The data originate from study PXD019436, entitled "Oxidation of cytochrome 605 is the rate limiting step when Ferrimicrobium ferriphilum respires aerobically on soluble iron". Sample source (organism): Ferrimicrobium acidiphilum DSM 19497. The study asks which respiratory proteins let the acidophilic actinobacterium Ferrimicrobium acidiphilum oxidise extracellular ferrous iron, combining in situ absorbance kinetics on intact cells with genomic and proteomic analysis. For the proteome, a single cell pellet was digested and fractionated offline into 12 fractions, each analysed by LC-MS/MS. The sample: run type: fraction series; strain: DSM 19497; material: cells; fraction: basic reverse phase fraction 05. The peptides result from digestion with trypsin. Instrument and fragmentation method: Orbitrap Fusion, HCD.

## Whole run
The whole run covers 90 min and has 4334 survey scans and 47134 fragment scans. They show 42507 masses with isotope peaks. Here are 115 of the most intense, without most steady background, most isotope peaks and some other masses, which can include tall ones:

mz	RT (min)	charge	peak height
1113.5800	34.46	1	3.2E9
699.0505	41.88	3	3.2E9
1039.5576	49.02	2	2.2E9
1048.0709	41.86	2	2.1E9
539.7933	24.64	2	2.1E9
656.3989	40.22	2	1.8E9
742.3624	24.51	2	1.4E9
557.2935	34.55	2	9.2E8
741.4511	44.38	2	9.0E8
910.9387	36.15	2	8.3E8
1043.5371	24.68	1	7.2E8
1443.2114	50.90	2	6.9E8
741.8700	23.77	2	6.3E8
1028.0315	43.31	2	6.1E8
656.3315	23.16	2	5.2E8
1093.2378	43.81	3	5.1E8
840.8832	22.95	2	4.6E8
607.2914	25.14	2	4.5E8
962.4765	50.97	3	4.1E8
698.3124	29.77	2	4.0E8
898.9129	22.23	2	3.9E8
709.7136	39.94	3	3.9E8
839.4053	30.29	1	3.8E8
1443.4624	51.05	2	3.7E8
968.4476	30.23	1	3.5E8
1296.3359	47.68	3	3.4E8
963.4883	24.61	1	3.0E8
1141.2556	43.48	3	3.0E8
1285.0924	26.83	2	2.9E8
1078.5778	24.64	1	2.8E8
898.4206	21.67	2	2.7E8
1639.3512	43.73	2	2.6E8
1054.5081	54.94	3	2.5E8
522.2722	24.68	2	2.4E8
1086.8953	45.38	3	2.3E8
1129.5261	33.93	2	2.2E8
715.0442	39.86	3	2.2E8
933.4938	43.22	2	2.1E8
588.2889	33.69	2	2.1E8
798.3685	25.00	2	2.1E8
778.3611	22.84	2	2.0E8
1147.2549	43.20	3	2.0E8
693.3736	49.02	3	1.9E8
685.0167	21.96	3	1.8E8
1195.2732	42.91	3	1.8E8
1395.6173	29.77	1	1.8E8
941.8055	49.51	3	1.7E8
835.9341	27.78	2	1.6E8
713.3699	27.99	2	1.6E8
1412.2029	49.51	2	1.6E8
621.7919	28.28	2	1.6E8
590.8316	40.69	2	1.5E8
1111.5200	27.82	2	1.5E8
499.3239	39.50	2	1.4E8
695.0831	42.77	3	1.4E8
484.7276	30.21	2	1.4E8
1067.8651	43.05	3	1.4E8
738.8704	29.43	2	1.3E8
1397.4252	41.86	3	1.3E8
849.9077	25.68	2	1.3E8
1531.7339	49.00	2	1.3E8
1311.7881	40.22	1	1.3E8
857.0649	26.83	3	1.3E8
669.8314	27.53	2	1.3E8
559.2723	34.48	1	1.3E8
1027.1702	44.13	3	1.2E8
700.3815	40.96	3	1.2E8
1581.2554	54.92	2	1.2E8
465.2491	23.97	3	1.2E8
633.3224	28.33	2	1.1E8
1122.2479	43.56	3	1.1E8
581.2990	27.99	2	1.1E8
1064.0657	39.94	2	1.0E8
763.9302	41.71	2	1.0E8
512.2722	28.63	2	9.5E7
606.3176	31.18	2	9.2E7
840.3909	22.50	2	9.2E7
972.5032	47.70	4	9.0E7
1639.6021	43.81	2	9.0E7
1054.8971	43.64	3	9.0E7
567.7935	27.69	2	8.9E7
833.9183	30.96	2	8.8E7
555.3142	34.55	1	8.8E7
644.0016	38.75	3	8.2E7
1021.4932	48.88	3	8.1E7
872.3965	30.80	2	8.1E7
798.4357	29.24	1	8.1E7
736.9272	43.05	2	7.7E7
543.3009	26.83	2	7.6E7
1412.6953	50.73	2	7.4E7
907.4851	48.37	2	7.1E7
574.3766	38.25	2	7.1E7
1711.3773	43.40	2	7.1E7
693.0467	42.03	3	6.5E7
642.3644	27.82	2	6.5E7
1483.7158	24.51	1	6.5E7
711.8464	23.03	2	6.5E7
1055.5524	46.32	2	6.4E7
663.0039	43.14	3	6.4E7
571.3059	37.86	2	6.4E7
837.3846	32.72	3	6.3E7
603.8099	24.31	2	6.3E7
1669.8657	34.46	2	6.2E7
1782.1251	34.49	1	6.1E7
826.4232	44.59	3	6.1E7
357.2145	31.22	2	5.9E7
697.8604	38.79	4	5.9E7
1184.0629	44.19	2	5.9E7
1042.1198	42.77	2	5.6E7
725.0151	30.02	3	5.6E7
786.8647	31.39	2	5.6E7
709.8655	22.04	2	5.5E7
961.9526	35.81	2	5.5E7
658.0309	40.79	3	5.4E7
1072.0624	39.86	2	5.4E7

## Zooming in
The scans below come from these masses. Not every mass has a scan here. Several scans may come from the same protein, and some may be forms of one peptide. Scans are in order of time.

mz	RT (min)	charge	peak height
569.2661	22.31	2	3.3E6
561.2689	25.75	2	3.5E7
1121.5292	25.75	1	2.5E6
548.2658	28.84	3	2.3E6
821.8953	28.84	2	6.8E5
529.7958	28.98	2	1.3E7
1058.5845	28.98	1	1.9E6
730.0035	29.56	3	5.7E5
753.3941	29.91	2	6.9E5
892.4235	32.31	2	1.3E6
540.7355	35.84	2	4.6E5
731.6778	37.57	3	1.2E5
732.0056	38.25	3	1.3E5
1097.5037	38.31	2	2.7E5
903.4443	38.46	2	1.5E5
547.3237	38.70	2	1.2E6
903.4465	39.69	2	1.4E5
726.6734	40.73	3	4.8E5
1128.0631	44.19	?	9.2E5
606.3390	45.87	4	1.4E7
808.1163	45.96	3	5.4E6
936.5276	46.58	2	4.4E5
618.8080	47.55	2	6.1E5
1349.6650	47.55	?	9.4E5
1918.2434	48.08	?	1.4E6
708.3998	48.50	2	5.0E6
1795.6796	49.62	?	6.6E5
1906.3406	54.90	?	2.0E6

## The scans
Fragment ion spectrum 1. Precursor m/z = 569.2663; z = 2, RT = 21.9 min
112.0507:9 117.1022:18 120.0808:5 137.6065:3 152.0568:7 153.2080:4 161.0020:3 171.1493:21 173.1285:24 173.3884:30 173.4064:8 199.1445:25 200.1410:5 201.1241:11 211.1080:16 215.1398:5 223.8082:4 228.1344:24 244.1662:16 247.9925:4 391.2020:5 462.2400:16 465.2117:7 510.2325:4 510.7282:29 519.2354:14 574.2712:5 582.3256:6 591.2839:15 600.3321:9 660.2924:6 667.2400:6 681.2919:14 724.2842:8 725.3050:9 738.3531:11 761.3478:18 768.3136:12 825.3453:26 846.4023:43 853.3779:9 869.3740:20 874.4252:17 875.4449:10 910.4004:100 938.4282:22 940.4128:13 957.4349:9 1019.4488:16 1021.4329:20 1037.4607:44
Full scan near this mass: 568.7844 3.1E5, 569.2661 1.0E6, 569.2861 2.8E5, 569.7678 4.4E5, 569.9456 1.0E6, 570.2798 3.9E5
Shortlist:
* VQGDFEAM(+15.99)PK (99%)
From: Small ribosomal subunit protein uS2 (rpsB, A0A0D8FWS9)
Marked peaks: 120.0808: Imm-F | 200.1410: a2+ | 211.1080: b2-NH3+ | 228.1344: b2+ | 244.1662: y2+ | 391.2020: y3+ | 462.2400: y4+ | 510.7282: y9-H2O++ | 591.2839: y5+ | 738.3531: y6+ | 846.4023: y8-CH4SO+ | 853.3779: y7+ | 910.4004: y8+ | 1021.4329: y9-NH3+

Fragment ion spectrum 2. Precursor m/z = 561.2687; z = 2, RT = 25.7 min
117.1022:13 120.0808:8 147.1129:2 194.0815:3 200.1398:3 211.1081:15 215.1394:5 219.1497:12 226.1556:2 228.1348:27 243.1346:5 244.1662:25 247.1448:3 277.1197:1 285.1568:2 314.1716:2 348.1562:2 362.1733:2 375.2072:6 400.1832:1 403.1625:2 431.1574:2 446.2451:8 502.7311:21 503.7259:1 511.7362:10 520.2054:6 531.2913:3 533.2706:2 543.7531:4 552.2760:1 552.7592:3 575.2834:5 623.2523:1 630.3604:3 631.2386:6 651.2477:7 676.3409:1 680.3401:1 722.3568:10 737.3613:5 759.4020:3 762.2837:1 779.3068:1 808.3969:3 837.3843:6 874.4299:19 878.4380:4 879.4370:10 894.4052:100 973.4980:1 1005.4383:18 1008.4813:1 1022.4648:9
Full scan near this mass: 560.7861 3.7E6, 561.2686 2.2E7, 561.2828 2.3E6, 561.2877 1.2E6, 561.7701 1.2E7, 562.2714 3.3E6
Against scan 1, this peptide measures about 16.00 Da lighter. Recurring here: that scan's b2+ and y2+. Shifted by that mass: scan 1's y3+ to 375.2072, y4+ to 446.2451, y5+ to 575.2834, y6+ to 722.3568, y7+ to 837.3843.
Shortlist:
* VQGDFEAMPK (99%)
From: Small ribosomal subunit protein uS2 (rpsB, A0A0D8FWS9)
Marked peaks: 120.0808: Imm-F | 147.1129: y1+ | 200.1398: a2+ | 211.1081: b2-NH3+ | 226.1556: y2-H2O+ | 228.1348: b2+ | 244.1662: y2+ | 277.1197: FE internal | 285.1568: b3+ | 348.1562: FEA internal | 375.2072: y3+ | 400.1832: b4+ | 446.2451: y4+ | 502.7311: y9-H2O++ | 511.7362: y9++ | 552.7592: prec-NH3++ | 575.2834: y5+ | 722.3568: y6+ | 837.3843: y7+ | 894.4052: y8+ | 1005.4383: y9-NH3+ | 1022.4648: y9+
Probable second peptide in the scan: LEAAGFAETGR/2 at m/z 561.28, with 243.1346: b2+ | 314.1716: b3+ | 533.2706: y5+ | 680.3401: y6+ | 737.3613: y7+ | 808.3969: y8+ | 879.4370: y9+ | 1008.4813: y10+

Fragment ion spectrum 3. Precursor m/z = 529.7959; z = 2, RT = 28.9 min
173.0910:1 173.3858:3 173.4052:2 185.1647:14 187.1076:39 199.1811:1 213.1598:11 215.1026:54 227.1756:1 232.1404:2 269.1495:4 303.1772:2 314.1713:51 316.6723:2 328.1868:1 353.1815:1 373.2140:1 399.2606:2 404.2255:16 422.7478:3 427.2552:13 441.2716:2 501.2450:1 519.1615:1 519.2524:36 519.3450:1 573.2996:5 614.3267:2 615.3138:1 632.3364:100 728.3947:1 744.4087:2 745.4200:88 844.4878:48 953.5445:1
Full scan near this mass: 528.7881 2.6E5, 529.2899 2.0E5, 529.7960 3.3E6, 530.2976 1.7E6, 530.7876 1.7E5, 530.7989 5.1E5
Shortlist:
* DVVIIDTAGR (99%)
From: Signal recognition particle protein (ffh, A0A0D8FVN2)
Marked peaks: 173.0910: TA internal | 185.1647: VI-CO internal | 187.1076: a2+ | 199.1811: II-CO internal | 213.1598: VI internal | 215.1026: b2+ | 227.1756: II internal | 232.1404: y2+ | 303.1772: y3+ | 314.1713: b3+ | 316.6723: y6++ | 373.2140: y7++ | 399.2606: a4+ | 404.2255: y4+ | 422.7478: y8++ | 427.2552: b4+ | 441.2716: VIID internal | 501.2450: y5-H2O+ | 519.2524: y5+ | 614.3267: y6-H2O+ | 615.3138: y6-NH3+ | 632.3364: y6+ | 728.3947: y7-NH3+ | 745.4200: y7+ | 844.4878: y8+

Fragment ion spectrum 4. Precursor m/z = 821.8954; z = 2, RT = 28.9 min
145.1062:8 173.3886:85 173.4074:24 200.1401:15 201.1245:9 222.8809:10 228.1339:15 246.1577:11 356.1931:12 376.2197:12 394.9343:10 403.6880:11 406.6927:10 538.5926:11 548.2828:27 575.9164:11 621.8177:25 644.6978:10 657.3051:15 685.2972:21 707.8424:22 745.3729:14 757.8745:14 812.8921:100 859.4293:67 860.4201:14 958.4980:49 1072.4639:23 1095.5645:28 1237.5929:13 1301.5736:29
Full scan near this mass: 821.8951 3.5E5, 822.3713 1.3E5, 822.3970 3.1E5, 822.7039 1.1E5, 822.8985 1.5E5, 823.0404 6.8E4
Shortlist:
* EVGDFHVNGALEEAR (99%)
From: Cysteine synthase (cysK, A0A0D8FVF2)
Marked peaks: 201.1245: a2+ | 246.1577: y2+ | 356.1931: NGAL internal | 548.2828: y10++ | 621.8177: y11++ | 657.3051: a6+ | 685.2972: b6+ | 707.8424: y13++ | 812.8921: prec-H2O++ | 859.4293: y8+ | 958.4980: y9+ | 1095.5645: y10+

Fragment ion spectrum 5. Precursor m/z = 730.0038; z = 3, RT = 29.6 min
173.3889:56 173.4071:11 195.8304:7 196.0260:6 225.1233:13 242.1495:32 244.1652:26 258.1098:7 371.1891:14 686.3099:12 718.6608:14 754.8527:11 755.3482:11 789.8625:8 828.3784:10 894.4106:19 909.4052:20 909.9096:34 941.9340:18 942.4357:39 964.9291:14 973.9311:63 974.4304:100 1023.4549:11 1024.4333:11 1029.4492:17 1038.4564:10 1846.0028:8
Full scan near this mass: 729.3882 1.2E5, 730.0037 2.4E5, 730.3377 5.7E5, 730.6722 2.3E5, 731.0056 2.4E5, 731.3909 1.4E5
Shortlist:
* LQEYEQM(+15.99)KVQ(+0.98)GDFEAMPK (75%)
* LQEYEQ(+0.98)M(+15.99)KVQGDFEAMPK (10%)
The site of the modification is ambiguous.
From: Small ribosomal subunit protein uS2 (rpsB, A0A0D8FWS9)
Marked peaks, assuming the first: 225.1233: b2-NH3+ | 242.1495: b2+ | 244.1652: y2+ | 371.1891: b3+ | 754.8527: y13-NH3++ | 755.3482: y13-NH3++ M+1 | 894.4106: y8+ | 909.4052: y15++ | 909.9096: y15++ M+1 | 941.9340: y16-CH4SO++ | 942.4357: y16-CH4SO++ M+1 | 964.9291: y16-H2O++ | 973.9311: y16++ | 974.4304: y16++ M+1 | 1023.4549: y9+ | 1029.4492: y17-NH3++

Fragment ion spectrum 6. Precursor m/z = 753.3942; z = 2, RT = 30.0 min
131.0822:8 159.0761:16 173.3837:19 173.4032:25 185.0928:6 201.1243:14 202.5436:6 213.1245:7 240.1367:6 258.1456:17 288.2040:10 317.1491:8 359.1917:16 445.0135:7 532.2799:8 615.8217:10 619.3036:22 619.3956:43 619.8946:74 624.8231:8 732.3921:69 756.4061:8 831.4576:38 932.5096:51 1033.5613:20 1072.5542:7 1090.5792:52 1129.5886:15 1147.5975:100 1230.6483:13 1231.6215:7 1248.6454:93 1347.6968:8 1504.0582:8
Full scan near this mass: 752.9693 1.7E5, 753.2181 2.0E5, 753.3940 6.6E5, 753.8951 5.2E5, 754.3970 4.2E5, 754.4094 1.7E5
Shortlist:
* SAVTGGTTVLSDEIR (99%)
From: Potassium-transporting ATPase ATP-binding subunit (kdpB1, A0A0D8FTC7)
Marked peaks: 131.0822: a2+ | 159.0761: b2+ | 201.1243: VT internal | 240.1367: b3-H2O+ | 258.1456: b3+ | 288.2040: y2+ | 359.1917: b4+ | 532.2799: y4+ | 615.8217: y12-H2O++ | 619.3036: y5+ | 624.8231: y12++ | 732.3921: y6+ | 831.4576: y7+ | 932.5096: y8+ | 1033.5613: y9+ | 1072.5542: y10-H2O+ | 1090.5792: y10+ | 1129.5886: y11-H2O+ | 1147.5975: y11+ | 1230.6483: y12-H2O+ | 1231.6215: y12-NH3+ | 1248.6454: y12+ | 1347.6968: y13+

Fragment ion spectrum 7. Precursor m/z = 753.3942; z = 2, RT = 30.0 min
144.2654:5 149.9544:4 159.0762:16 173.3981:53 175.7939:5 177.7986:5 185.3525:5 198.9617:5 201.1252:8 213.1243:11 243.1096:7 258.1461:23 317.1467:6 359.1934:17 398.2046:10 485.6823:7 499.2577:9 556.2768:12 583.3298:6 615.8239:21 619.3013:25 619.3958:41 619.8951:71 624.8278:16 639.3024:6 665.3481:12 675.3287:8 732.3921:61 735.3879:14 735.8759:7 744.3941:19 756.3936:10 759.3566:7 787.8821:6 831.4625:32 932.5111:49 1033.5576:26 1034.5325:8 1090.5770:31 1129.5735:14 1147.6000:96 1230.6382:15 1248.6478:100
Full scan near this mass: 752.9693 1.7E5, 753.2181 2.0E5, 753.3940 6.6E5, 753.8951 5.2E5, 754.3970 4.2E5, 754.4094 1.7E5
Same precursor as scan 6 and at about the same time. Shared peaks include that scan's y6+, y7+, y8+, y9+, y10+, y11+, y12+ and y12++.
Shortlist:
* SAVTGGTTVLSDEIR (99%)
From: Potassium-transporting ATPase ATP-binding subunit (kdpB1, A0A0D8FTC7)
Marked peaks: 159.0762: b2+ | 201.1252: VT internal | 258.1461: b3+ | 317.1467: TGGT internal | 359.1934: b4+ | 398.2046: b5-H2O+ | 556.2768: b7-H2O+ | 615.8239: y12-H2O++ | 619.3013: y5+ | 624.8278: y12++ | 675.3287: b8+ | 732.3921: y6+ | 744.3941: prec-H2O++ | 756.3936: b9-H2O+ | 831.4625: y7+ | 932.5111: y8+ | 1033.5576: y9+ | 1090.5770: y10+ | 1147.6000: y11+ | 1230.6382: y12-H2O+ | 1248.6478: y12+

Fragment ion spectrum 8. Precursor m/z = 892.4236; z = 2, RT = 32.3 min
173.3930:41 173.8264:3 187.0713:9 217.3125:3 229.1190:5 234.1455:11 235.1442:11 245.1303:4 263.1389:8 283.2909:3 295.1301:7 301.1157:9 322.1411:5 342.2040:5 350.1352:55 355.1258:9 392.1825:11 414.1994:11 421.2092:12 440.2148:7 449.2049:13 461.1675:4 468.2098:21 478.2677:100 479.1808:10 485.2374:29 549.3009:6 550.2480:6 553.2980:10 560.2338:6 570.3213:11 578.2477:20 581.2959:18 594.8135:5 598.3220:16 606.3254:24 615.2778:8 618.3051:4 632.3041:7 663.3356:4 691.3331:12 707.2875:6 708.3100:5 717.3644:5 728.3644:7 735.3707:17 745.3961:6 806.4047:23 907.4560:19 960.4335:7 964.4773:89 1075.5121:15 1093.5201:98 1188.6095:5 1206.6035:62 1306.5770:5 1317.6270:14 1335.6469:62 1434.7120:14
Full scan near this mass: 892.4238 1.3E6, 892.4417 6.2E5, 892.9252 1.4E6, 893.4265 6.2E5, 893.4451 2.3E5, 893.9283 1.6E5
Shortlist:
* GEYVEIQ(+0.98)GTAEGAPFSK (99%)
From: Ribonuclease PH (rph, A0A0D8FXU6)
Marked peaks: 187.0713: b2+ | 229.1190: VE internal | 234.1455: y2+ | 235.1442: YV-CO internal | 245.1303: PF internal | 263.1389: YV internal | 322.1411: a3+ | 342.2040: VEI internal | 350.1352: b3+ | 392.1825: EYV internal | 421.2092: a4+ | 449.2049: b4+ | 478.2677: y4+ | 549.3009: y5+ | 560.2338: b5-H2O+ | 578.2477: b5+ | 606.3254: y6+ | 663.3356: a6+ | 691.3331: b6+ | 717.3644: y7-H2O+ | 735.3707: y7+ | 806.4047: y8+ | 907.4560: y9+ | 960.4335: b9-H2O+ | 964.4773: y10+ | 1075.5121: y11-H2O+ | 1093.5201: y11+ | 1206.6035: y12+ | 1306.5770: b13+ | 1317.6270: y13-H2O+ | 1335.6469: y13+ | 1434.7120: y14+

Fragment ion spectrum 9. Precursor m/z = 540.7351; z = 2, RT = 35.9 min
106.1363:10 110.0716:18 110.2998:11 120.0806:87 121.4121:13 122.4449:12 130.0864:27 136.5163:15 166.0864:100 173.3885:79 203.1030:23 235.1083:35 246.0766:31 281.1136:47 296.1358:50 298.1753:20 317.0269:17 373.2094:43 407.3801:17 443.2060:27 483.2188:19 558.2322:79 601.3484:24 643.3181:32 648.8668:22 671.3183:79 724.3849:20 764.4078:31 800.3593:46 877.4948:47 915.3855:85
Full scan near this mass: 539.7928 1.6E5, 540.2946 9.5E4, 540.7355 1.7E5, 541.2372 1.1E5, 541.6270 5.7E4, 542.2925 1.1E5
Shortlist:
* TGHFDLEDF (99%)
From: Signal recognition particle protein (ffh, A0A0D8FVN2)
Marked peaks: 110.0716: Imm-H | 120.0806: Imm-F | 166.0864: y1+ | 281.1136: y2+ | 296.1358: b3+ | 443.2060: b4+ | 558.2322: b5+ | 643.3181: a6+ | 671.3183: b6+ | 800.3593: b7+ | 915.3855: b8+

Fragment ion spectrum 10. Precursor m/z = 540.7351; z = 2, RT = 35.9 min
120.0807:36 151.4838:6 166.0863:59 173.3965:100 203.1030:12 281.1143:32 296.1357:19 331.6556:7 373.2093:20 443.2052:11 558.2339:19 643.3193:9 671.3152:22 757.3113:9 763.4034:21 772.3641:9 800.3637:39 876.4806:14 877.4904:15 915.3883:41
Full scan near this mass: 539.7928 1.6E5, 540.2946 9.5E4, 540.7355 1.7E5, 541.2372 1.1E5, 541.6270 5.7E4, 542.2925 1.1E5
Same precursor as scan 9 and at about the same time. Shared peaks include that scan's b3+, b4+, b5+, b6+, b7+, b8+, y1+ and y2+.
Shortlist:
* TGHFDLEDF (99%)
From: Signal recognition particle protein (ffh, A0A0D8FVN2)
Marked peaks: 120.0807: Imm-F | 166.0863: y1+ | 281.1143: y2+ | 296.1357: b3+ | 443.2052: b4+ | 558.2339: b5+ | 643.3193: a6+ | 671.3152: b6+ | 772.3641: a7+ | 800.3637: b7+ | 915.3883: b8+

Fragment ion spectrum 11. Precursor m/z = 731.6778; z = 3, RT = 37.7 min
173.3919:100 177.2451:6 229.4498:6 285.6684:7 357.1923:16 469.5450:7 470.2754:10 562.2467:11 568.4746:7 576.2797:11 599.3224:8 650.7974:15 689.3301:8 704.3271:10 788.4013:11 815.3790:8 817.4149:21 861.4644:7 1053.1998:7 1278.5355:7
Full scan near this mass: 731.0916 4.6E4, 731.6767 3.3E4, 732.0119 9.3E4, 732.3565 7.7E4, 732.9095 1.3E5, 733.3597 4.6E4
Shortlist:
* M(+15.99)GEIELVVDC(+57.02)DVIQADGGTR (90%)
From: Ribonuclease PH (rph, A0A0D8FXU6)
Marked peaks: 576.2797: y6+ | 689.3301: b6+ | 704.3271: y7+ | 788.4013: b7+ | 817.4149: y8+

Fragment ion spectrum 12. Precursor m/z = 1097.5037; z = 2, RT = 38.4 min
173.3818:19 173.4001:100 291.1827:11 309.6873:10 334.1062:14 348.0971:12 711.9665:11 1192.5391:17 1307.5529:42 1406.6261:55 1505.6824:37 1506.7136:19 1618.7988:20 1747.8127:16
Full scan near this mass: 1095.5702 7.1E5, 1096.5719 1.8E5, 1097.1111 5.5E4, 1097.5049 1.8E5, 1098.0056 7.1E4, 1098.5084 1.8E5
Shortlist:
* M(+15.99)GEIELVVDC(+57.02)DVIQ(+0.98)ADGGTR (75%)
* other (25%)
From: Ribonuclease PH (rph, A0A0D8FXU6), if the peptide is right
Marked peaks: 334.1062: b3+ | 1192.5391: y11+ | 1307.5529: y12+ | 1406.6261: y13+ | 1505.6824: y14+ | 1618.7988: y15+ | 1747.8127: y16+

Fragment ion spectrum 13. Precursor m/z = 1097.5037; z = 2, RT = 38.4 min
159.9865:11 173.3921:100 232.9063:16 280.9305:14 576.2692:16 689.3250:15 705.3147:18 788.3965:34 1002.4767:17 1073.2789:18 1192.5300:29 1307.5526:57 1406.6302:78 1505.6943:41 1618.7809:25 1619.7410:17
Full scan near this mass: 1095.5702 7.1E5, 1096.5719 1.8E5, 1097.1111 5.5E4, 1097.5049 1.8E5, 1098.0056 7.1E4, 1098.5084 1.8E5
Compared with scan 11, the neutral mass is about 0.98 Da heavier. Shared peaks include that scan's b6+, b7+ and y6+. Moved by the same mass: scan 11's y7+ to 705.3147.
Shortlist:
* M(+15.99)GEIELVVDC(+57.02)DVIQ(+0.98)ADGGTR (90%)
From: Ribonuclease PH (rph, A0A0D8FXU6)
Marked peaks: 576.2692: y6+ | 689.3250: b6+ | 705.3147: y7+ | 788.3965: b7+ | 1002.4767: b9+ | 1192.5300: y11+ | 1307.5526: y12+ | 1406.6302: y13+ | 1505.6943: y14+ | 1618.7809: y15+

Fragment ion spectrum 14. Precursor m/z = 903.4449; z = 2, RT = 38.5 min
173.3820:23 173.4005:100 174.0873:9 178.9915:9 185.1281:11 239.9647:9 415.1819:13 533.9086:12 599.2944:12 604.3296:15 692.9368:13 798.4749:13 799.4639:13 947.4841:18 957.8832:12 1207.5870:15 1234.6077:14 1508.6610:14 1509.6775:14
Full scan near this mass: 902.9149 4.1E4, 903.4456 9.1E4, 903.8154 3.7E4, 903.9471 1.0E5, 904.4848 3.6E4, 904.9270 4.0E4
Shortlist:
* LAIDDALM(+15.99)N(+0.98)EVSEIQK (75%)
* other (25%)
From: Signal recognition particle protein (ffh, A0A0D8FVN2), if the peptide is right
Marked peaks: 185.1281: b2+ | 415.1819: AIDD internal | 599.2944: b6+ | 604.3296: y5+ | 947.4841: y8+ | 1207.5870: y10+ | 1508.6610: y13+

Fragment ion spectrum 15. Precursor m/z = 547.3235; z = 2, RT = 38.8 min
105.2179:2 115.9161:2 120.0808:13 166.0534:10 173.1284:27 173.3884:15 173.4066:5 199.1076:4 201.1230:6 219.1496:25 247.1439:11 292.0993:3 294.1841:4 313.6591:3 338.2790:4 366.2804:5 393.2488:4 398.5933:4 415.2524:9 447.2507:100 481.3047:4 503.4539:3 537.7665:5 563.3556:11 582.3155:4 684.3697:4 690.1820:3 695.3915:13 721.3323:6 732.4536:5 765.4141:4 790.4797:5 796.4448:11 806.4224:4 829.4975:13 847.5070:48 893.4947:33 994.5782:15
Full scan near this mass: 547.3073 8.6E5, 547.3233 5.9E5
Shortlist:
* VFGNIGIVFK (95%)
From: Zinc ribbon domain protein (FEAC_05380, A0A0D8FXV9)
Marked peaks: 120.0808: Imm-F | 219.1496: a2+ | 247.1439: b2+ | 294.1841: y2+ | 393.2488: y3+ | 563.3556: y5+ | 684.3697: b7-NH3+ | 790.4797: y7+ | 847.5070: y8+ | 994.5782: y9+

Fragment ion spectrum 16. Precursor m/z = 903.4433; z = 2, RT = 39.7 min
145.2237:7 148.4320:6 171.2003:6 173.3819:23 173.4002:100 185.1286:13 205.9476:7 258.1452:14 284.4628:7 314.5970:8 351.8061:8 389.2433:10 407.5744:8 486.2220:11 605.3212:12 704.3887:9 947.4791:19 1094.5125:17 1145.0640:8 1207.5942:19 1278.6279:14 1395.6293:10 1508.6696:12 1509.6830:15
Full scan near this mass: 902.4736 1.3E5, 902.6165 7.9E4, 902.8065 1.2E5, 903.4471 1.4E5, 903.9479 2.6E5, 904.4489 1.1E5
Shortlist:
* LAIDDALM(+15.99)NEVSEIQ(+0.98)K (95%)
From: Signal recognition particle protein (ffh, A0A0D8FVN2)
Marked peaks: 185.1286: b2+ | 258.1452: y2-H2O+ | 389.2433: y3+ | 605.3212: y5+ | 704.3887: y6+ | 947.4791: y8+ | 1094.5125: y9+ | 1207.5942: y10+ | 1278.6279: y11+ | 1508.6696: y13+ | 1509.6830: y13+ M+1

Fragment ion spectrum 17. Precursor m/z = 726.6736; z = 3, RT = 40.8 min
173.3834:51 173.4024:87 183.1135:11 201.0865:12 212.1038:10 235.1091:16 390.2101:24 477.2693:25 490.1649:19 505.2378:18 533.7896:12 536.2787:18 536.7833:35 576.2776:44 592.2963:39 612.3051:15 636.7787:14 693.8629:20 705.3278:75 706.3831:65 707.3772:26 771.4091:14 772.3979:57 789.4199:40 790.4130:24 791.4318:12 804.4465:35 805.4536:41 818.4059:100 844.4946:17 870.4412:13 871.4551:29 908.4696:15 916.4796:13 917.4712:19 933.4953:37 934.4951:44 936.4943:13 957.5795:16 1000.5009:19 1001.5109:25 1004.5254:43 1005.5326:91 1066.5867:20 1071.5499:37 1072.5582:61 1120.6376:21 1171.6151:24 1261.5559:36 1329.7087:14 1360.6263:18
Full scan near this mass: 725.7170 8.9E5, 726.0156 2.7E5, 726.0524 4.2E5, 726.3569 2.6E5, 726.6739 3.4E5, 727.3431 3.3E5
Against scan 13, the neutral mass is about 15.99 Da lighter. Recurring here: that scan's y6+ and y7+. Moved by the same mass: scan 13's b7+ to 772.3979.
Shortlist:
* MGEIELVVDC(+57.02)DVIQ(+0.98)ADGGTR (90%)
From: Ribonuclease PH (rph, A0A0D8FXU6)
Marked peaks: 390.2101: y4+ | 490.1649: VDC(+57.02)D internal | 505.2378: y5+ | 576.2776: y6+ | 705.3278: y7+ | 772.3979: b7+ | 818.4059: y8+ | 871.4551: b8+ | 917.4712: y9+ | 1261.5559: b11+ | 1360.6263: b12+

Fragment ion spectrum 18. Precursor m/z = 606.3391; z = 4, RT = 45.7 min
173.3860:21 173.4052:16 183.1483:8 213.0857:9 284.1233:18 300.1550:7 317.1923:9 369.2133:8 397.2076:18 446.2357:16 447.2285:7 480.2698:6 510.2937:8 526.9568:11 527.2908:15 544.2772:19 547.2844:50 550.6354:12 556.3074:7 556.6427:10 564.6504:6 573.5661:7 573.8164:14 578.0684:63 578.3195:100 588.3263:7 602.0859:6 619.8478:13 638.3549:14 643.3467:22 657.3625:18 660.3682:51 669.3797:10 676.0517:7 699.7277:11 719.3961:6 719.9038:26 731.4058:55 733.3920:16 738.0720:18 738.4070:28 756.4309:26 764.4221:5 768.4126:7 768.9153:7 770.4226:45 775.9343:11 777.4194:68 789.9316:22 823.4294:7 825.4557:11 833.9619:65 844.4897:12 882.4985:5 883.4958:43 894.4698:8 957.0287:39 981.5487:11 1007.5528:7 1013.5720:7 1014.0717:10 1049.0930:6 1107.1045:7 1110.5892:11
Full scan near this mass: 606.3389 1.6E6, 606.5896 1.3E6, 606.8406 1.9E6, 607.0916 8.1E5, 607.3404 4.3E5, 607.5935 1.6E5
Shortlist:
* LPDALFVIDTVKEHLALTEAAR (99%)
From: Small ribosomal subunit protein uS2 (rpsB, A0A0D8FWS9)
Marked peaks: 183.1483: a2+ | 213.0857: PD internal | 284.1233: PDA internal | 300.1550: DAL internal | 317.1923: y3+ | 369.2133: a4+ | 397.2076: b4+ | 446.2357: y4+ | 480.2698: y13+++ | 510.2937: b5+ | 526.9568: b14+++ | 527.2908: b14+++ M+1 | 544.2772: PDALF internal | 547.2844: y5+ | 556.3074: y15+++ | 556.6427: y15+++ M+1 | 564.6504: b15+++ | 578.0684: y21++++ | 578.3195: y21++++ M+1 | 588.3263: b16+++ | 602.0859: prec-NH3++++ | 619.8478: y11++ | 638.3549: y17+++ | 643.3467: y6-NH3+ | 657.3625: b6+ | 660.3682: y6+ | 669.3797: y12++ | 676.0517: y18+++ | 699.7277: y19+++ | 719.9038: y13++ | 731.4058: y7+ | 738.0720: y20+++ | 738.4070: y20+++ M+1 | 756.4309: b7+ | 768.4126: y14-H2O++ | 768.9153: y14-H2O++ M+1 | 770.4226: y21+++ | 777.4194: y14++ | 789.9316: b14++ | 833.9619: y15++ | 844.4897: y8+ | 883.4958: y16++ | 957.0287: y17++ | 981.5487: y9+ | 1013.5720: y18++ | 1014.0717: y18++ M+1 | 1049.0930: y19++ | 1110.5892: y10+

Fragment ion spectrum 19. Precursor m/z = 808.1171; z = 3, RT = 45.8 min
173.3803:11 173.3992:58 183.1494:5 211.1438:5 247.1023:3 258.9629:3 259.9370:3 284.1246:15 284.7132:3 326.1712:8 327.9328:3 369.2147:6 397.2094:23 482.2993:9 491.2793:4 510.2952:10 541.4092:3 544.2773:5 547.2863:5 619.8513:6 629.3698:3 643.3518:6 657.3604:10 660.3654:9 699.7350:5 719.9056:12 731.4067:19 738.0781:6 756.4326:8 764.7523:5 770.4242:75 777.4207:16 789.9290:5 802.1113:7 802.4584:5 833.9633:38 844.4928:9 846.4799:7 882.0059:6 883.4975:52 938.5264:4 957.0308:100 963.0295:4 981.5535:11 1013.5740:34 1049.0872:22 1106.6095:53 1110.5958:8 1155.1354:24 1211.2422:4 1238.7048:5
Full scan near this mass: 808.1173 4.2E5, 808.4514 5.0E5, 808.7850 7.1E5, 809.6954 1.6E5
The same neutral mass as scan 18, at another charge and at about the same time. The peaks in common include that scan's y15++, y16++, y17++, y18++, y19++, y19+++, y20+++ and y21+++.
Shortlist:
* LPDALFVIDTVKEHLALTEAAR (99%)
From: Small ribosomal subunit protein uS2 (rpsB, A0A0D8FWS9)
Marked peaks: 183.1494: a2+ | 211.1438: b2+ | 284.1246: PDA internal | 326.1712: b3+ | 369.2147: a4+ | 397.2094: b4+ | 482.2993: a5+ | 491.2793: y9++ | 510.2952: b5+ | 544.2773: PDALF internal | 547.2863: y5+ | 619.8513: y11++ | 629.3698: a6+ | 643.3518: y6-NH3+ | 657.3604: b6+ | 660.3654: y6+ | 699.7350: y19+++ | 719.9056: y13++ | 731.4067: y7+ | 738.0781: y20+++ | 756.4326: b7+ | 770.4242: y21+++ | 777.4207: y14++ | 789.9290: b14++ | 802.1113: prec-H2O+++ | 833.9633: y15++ | 844.4928: y8+ | 846.4799: b15++ | 882.0059: b16++ | 883.4975: y16++ | 938.5264: b17++ | 957.0308: y17++ | 981.5535: y9+ | 1013.5740: y18++ | 1049.0872: y19++ | 1106.6095: y20++ | 1110.5958: y10+ | 1155.1354: y21++ | 1238.7048: y11+

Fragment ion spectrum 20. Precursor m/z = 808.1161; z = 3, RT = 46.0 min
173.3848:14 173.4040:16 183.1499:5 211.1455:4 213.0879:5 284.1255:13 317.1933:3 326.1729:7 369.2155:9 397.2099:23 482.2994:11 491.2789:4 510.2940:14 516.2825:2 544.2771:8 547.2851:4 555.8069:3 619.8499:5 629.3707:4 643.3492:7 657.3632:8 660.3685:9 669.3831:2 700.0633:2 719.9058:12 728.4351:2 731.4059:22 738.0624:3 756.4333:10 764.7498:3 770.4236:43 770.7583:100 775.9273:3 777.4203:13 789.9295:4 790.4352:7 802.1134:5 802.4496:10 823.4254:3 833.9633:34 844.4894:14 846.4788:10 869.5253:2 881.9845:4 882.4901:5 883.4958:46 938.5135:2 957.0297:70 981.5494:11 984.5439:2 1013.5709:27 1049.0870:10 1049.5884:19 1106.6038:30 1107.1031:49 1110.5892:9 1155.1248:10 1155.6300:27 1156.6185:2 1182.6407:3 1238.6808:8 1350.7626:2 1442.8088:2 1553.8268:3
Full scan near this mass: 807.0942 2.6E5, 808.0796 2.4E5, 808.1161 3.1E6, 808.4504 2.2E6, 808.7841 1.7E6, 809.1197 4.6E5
Same neutral mass as scan 18, in a different charge state and at about the same time. The peaks in common include scan 18's y13++, y14++, y15++, y16++, y17++, y18++, y19++ and y21+++.
Shortlist:
* LPDALFVIDTVKEHLALTEAAR (99%)
From: Small ribosomal subunit protein uS2 (rpsB, A0A0D8FWS9)
Marked peaks: 183.1499: a2+ | 211.1455: b2+ | 213.0879: PD internal | 284.1255: PDA internal | 317.1933: y3+ | 326.1729: b3+ | 369.2155: a4+ | 397.2099: b4+ | 482.2994: a5+ | 491.2789: y9++ | 510.2940: b5+ | 544.2771: PDALF internal | 547.2851: y5+ | 555.8069: y10++ | 619.8499: y11++ | 629.3707: a6+ | 643.3492: y6-NH3+ | 657.3632: b6+ | 660.3685: y6+ | 669.3831: y12++ | 719.9058: y13++ | 728.4351: a7+ | 731.4059: y7+ | 756.4333: b7+ | 770.4236: y21+++ | 770.7583: y21+++ M+1 | 777.4203: y14++ | 789.9295: b14++ | 790.4352: b14++ M+1 | 802.1134: prec-H2O+++ | 802.4496: prec-NH3+++ | 833.9633: y15++ | 844.4894: y8+ | 846.4788: b15++ | 869.5253: b8+ | 881.9845: b16++ | 882.4901: b16++ M+1 | 883.4958: y16++ | 957.0297: y17++ | 981.5494: y9+ | 984.5439: b9+ | 1013.5709: y18++ | 1049.0870: y19++ | 1049.5884: y19++ M+1 | 1106.6038: y20++ | 1107.1031: y20++ M+1 | 1110.5892: y10+ | 1155.1248: y21++ | 1155.6300: y21++ M+1 | 1238.6808: y11+ | 1553.8268: y14+

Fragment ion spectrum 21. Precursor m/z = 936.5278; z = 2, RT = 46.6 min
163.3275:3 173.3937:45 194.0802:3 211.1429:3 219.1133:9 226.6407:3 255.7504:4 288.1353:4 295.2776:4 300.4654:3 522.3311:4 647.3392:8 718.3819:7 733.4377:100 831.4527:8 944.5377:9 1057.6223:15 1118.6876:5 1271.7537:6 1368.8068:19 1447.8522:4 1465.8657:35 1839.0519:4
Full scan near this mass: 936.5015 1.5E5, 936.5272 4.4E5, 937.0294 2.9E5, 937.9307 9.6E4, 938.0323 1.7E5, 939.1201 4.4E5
Shortlist:
* FASTPPTILLLAGLQ(+0.98)GSGK (90%)
From: Signal recognition particle protein (ffh, A0A0D8FVN2)
Marked peaks: 219.1133: b2+ | 288.1353: b3-H2O+ | 522.3311: PPTIL internal | 647.3392: y7+ | 718.3819: y8+ | 733.4377: y15++ | 831.4527: y9+ | 944.5377: y10+ | 1057.6223: y11+ | 1271.7537: y13+ | 1368.8068: y14+ | 1447.8522: y15-H2O+ | 1465.8657: y15+

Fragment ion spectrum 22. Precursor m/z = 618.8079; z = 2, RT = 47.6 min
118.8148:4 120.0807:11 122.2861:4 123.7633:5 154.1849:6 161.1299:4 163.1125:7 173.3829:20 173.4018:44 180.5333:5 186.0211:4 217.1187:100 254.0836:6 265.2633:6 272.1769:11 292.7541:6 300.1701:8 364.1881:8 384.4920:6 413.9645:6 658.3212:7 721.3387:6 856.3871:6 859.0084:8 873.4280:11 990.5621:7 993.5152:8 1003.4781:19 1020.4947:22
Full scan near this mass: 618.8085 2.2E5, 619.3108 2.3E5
Shortlist:
* WLGGMLTNFPT (65%)
* other (35%)
From: Small ribosomal subunit protein uS2 (rpsB, A0A0D8FWS9), if the peptide is right
Marked peaks: 120.0807: Imm-F | 217.1187: y2+ | 272.1769: a2+ | 300.1701: b2+ | 364.1881: y3+ | 873.4280: b8+ | 1003.4781: b9-NH3+ | 1020.4947: b9+

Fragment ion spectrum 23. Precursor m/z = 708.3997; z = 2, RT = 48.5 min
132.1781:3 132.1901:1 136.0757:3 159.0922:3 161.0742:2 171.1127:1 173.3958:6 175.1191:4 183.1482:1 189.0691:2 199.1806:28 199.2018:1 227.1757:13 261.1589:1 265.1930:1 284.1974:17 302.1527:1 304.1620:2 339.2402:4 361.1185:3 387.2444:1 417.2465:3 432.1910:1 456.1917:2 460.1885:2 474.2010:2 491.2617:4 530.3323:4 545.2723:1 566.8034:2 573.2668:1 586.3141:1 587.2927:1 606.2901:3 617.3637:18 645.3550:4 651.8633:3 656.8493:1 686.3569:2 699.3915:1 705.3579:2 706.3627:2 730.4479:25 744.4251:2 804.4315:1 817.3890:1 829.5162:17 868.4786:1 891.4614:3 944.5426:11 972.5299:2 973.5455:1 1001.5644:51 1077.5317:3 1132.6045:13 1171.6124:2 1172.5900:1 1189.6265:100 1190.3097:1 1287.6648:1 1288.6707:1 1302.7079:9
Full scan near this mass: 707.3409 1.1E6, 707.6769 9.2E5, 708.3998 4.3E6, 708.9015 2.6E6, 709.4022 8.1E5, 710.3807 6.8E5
Shortlist:
* ILGMGDVLSLIER (99%)
From: Signal recognition particle protein (ffh, A0A0D8FVN2)
Marked peaks: 161.0742: GM-CO internal | 171.1127: LG internal | 175.1191: y1+ | 189.0691: GM internal | 199.1806: a2+ | 227.1757: b2+ | 284.1974: b3+ | 302.1527: LGM internal | 304.1620: y2+ | 361.1185: GMGD internal | 417.2465: y3+ | 530.3323: y4+ | 566.8034: y10++ | 586.3141: y11-H2O++ | 587.2927: b6+ | 617.3637: y5+ | 651.8633: y12++ | 686.3569: b7+ | 699.3915: prec-H2O++ | 730.4479: y6+ | 829.5162: y7+ | 944.5426: y8+ | 1001.5644: y9+ | 1132.6045: y10+ | 1171.6124: y11-H2O+ | 1172.5900: y11-NH3+ | 1189.6265: y11+ | 1302.7079: y12+

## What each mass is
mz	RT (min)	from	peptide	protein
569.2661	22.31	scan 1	VQGDFEAM(+15.99)PK	rpsB
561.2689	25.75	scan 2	VQGDFEAMPK	rpsB
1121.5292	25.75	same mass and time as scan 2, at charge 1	VQGDFEAMPK	rpsB
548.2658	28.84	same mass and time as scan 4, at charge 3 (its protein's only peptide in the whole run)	EVGDFHVNGALEEAR	cysK (rests on one peptide)
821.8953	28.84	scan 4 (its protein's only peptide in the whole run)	EVGDFHVNGALEEAR	cysK (rests on one peptide)
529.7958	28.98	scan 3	DVVIIDTAGR	ffh
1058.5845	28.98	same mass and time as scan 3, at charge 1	DVVIIDTAGR	ffh
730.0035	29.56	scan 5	LQEYEQM(+15.99)KVQ(+0.98)GDFEAMPK (site uncertain)	rpsB
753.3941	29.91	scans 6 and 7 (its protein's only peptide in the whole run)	SAVTGGTTVLSDEIR	kdpB1 (rests on one peptide)
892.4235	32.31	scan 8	GEYVEIQ(+0.98)GTAEGAPFSK	rph
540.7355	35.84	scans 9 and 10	TGHFDLEDF	ffh
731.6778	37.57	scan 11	M(+15.99)GEIELVVDC(+57.02)DVIQADGGTR	rph
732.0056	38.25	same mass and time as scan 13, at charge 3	M(+15.99)GEIELVVDC(+57.02)DVIQ(+0.98)ADGGTR	rph
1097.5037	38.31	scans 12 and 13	M(+15.99)GEIELVVDC(+57.02)DVIQ(+0.98)ADGGTR	rph
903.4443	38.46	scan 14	LAIDDALM(+15.99)N(+0.98)EVSEIQK (uncertain)	ffh, if the peptide is right
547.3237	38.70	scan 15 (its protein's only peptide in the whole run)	VFGNIGIVFK	Zinc ribbon domain protein (A0A0D8FXV9) (rests on one peptide)
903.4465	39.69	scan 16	LAIDDALM(+15.99)NEVSEIQ(+0.98)K	ffh
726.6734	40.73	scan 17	MGEIELVVDC(+57.02)DVIQ(+0.98)ADGGTR	rph
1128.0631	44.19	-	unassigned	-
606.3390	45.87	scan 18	LPDALFVIDTVKEHLALTEAAR	rpsB
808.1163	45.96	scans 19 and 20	LPDALFVIDTVKEHLALTEAAR	rpsB
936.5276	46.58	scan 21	FASTPPTILLLAGLQ(+0.98)GSGK	ffh
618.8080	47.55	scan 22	WLGGMLTNFPT (uncertain)	rpsB, if the peptide is right
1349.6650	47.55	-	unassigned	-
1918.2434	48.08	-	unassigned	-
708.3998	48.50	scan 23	ILGMGDVLSLIER	ffh
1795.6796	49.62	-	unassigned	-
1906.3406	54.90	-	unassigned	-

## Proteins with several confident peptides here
- Scans 1, 2, 5, 18, 19 and 20: 3 peptides of Small ribosomal subunit protein uS2 (rpsB, A0A0D8FWS9). These scans cover residues 117-134 and 160-181 of its 245 residues. Scan 22 may belong here too.
- Scans 3, 9, 10, 16, 21 and 23: 5 peptides of Signal recognition particle protein (ffh, A0A0D8FVN2). These scans cover residues 95-113, 182-207, 291-303 and 322-330 of its 444 residues. Scan 14 may belong here too.
- Scans 8, 11, 13 and 17: 2 peptides of Ribonuclease PH (rph, A0A0D8FXU6). These scans cover residues 109-128 and 197-213 of its 243 residues. Scan 12 may belong here too.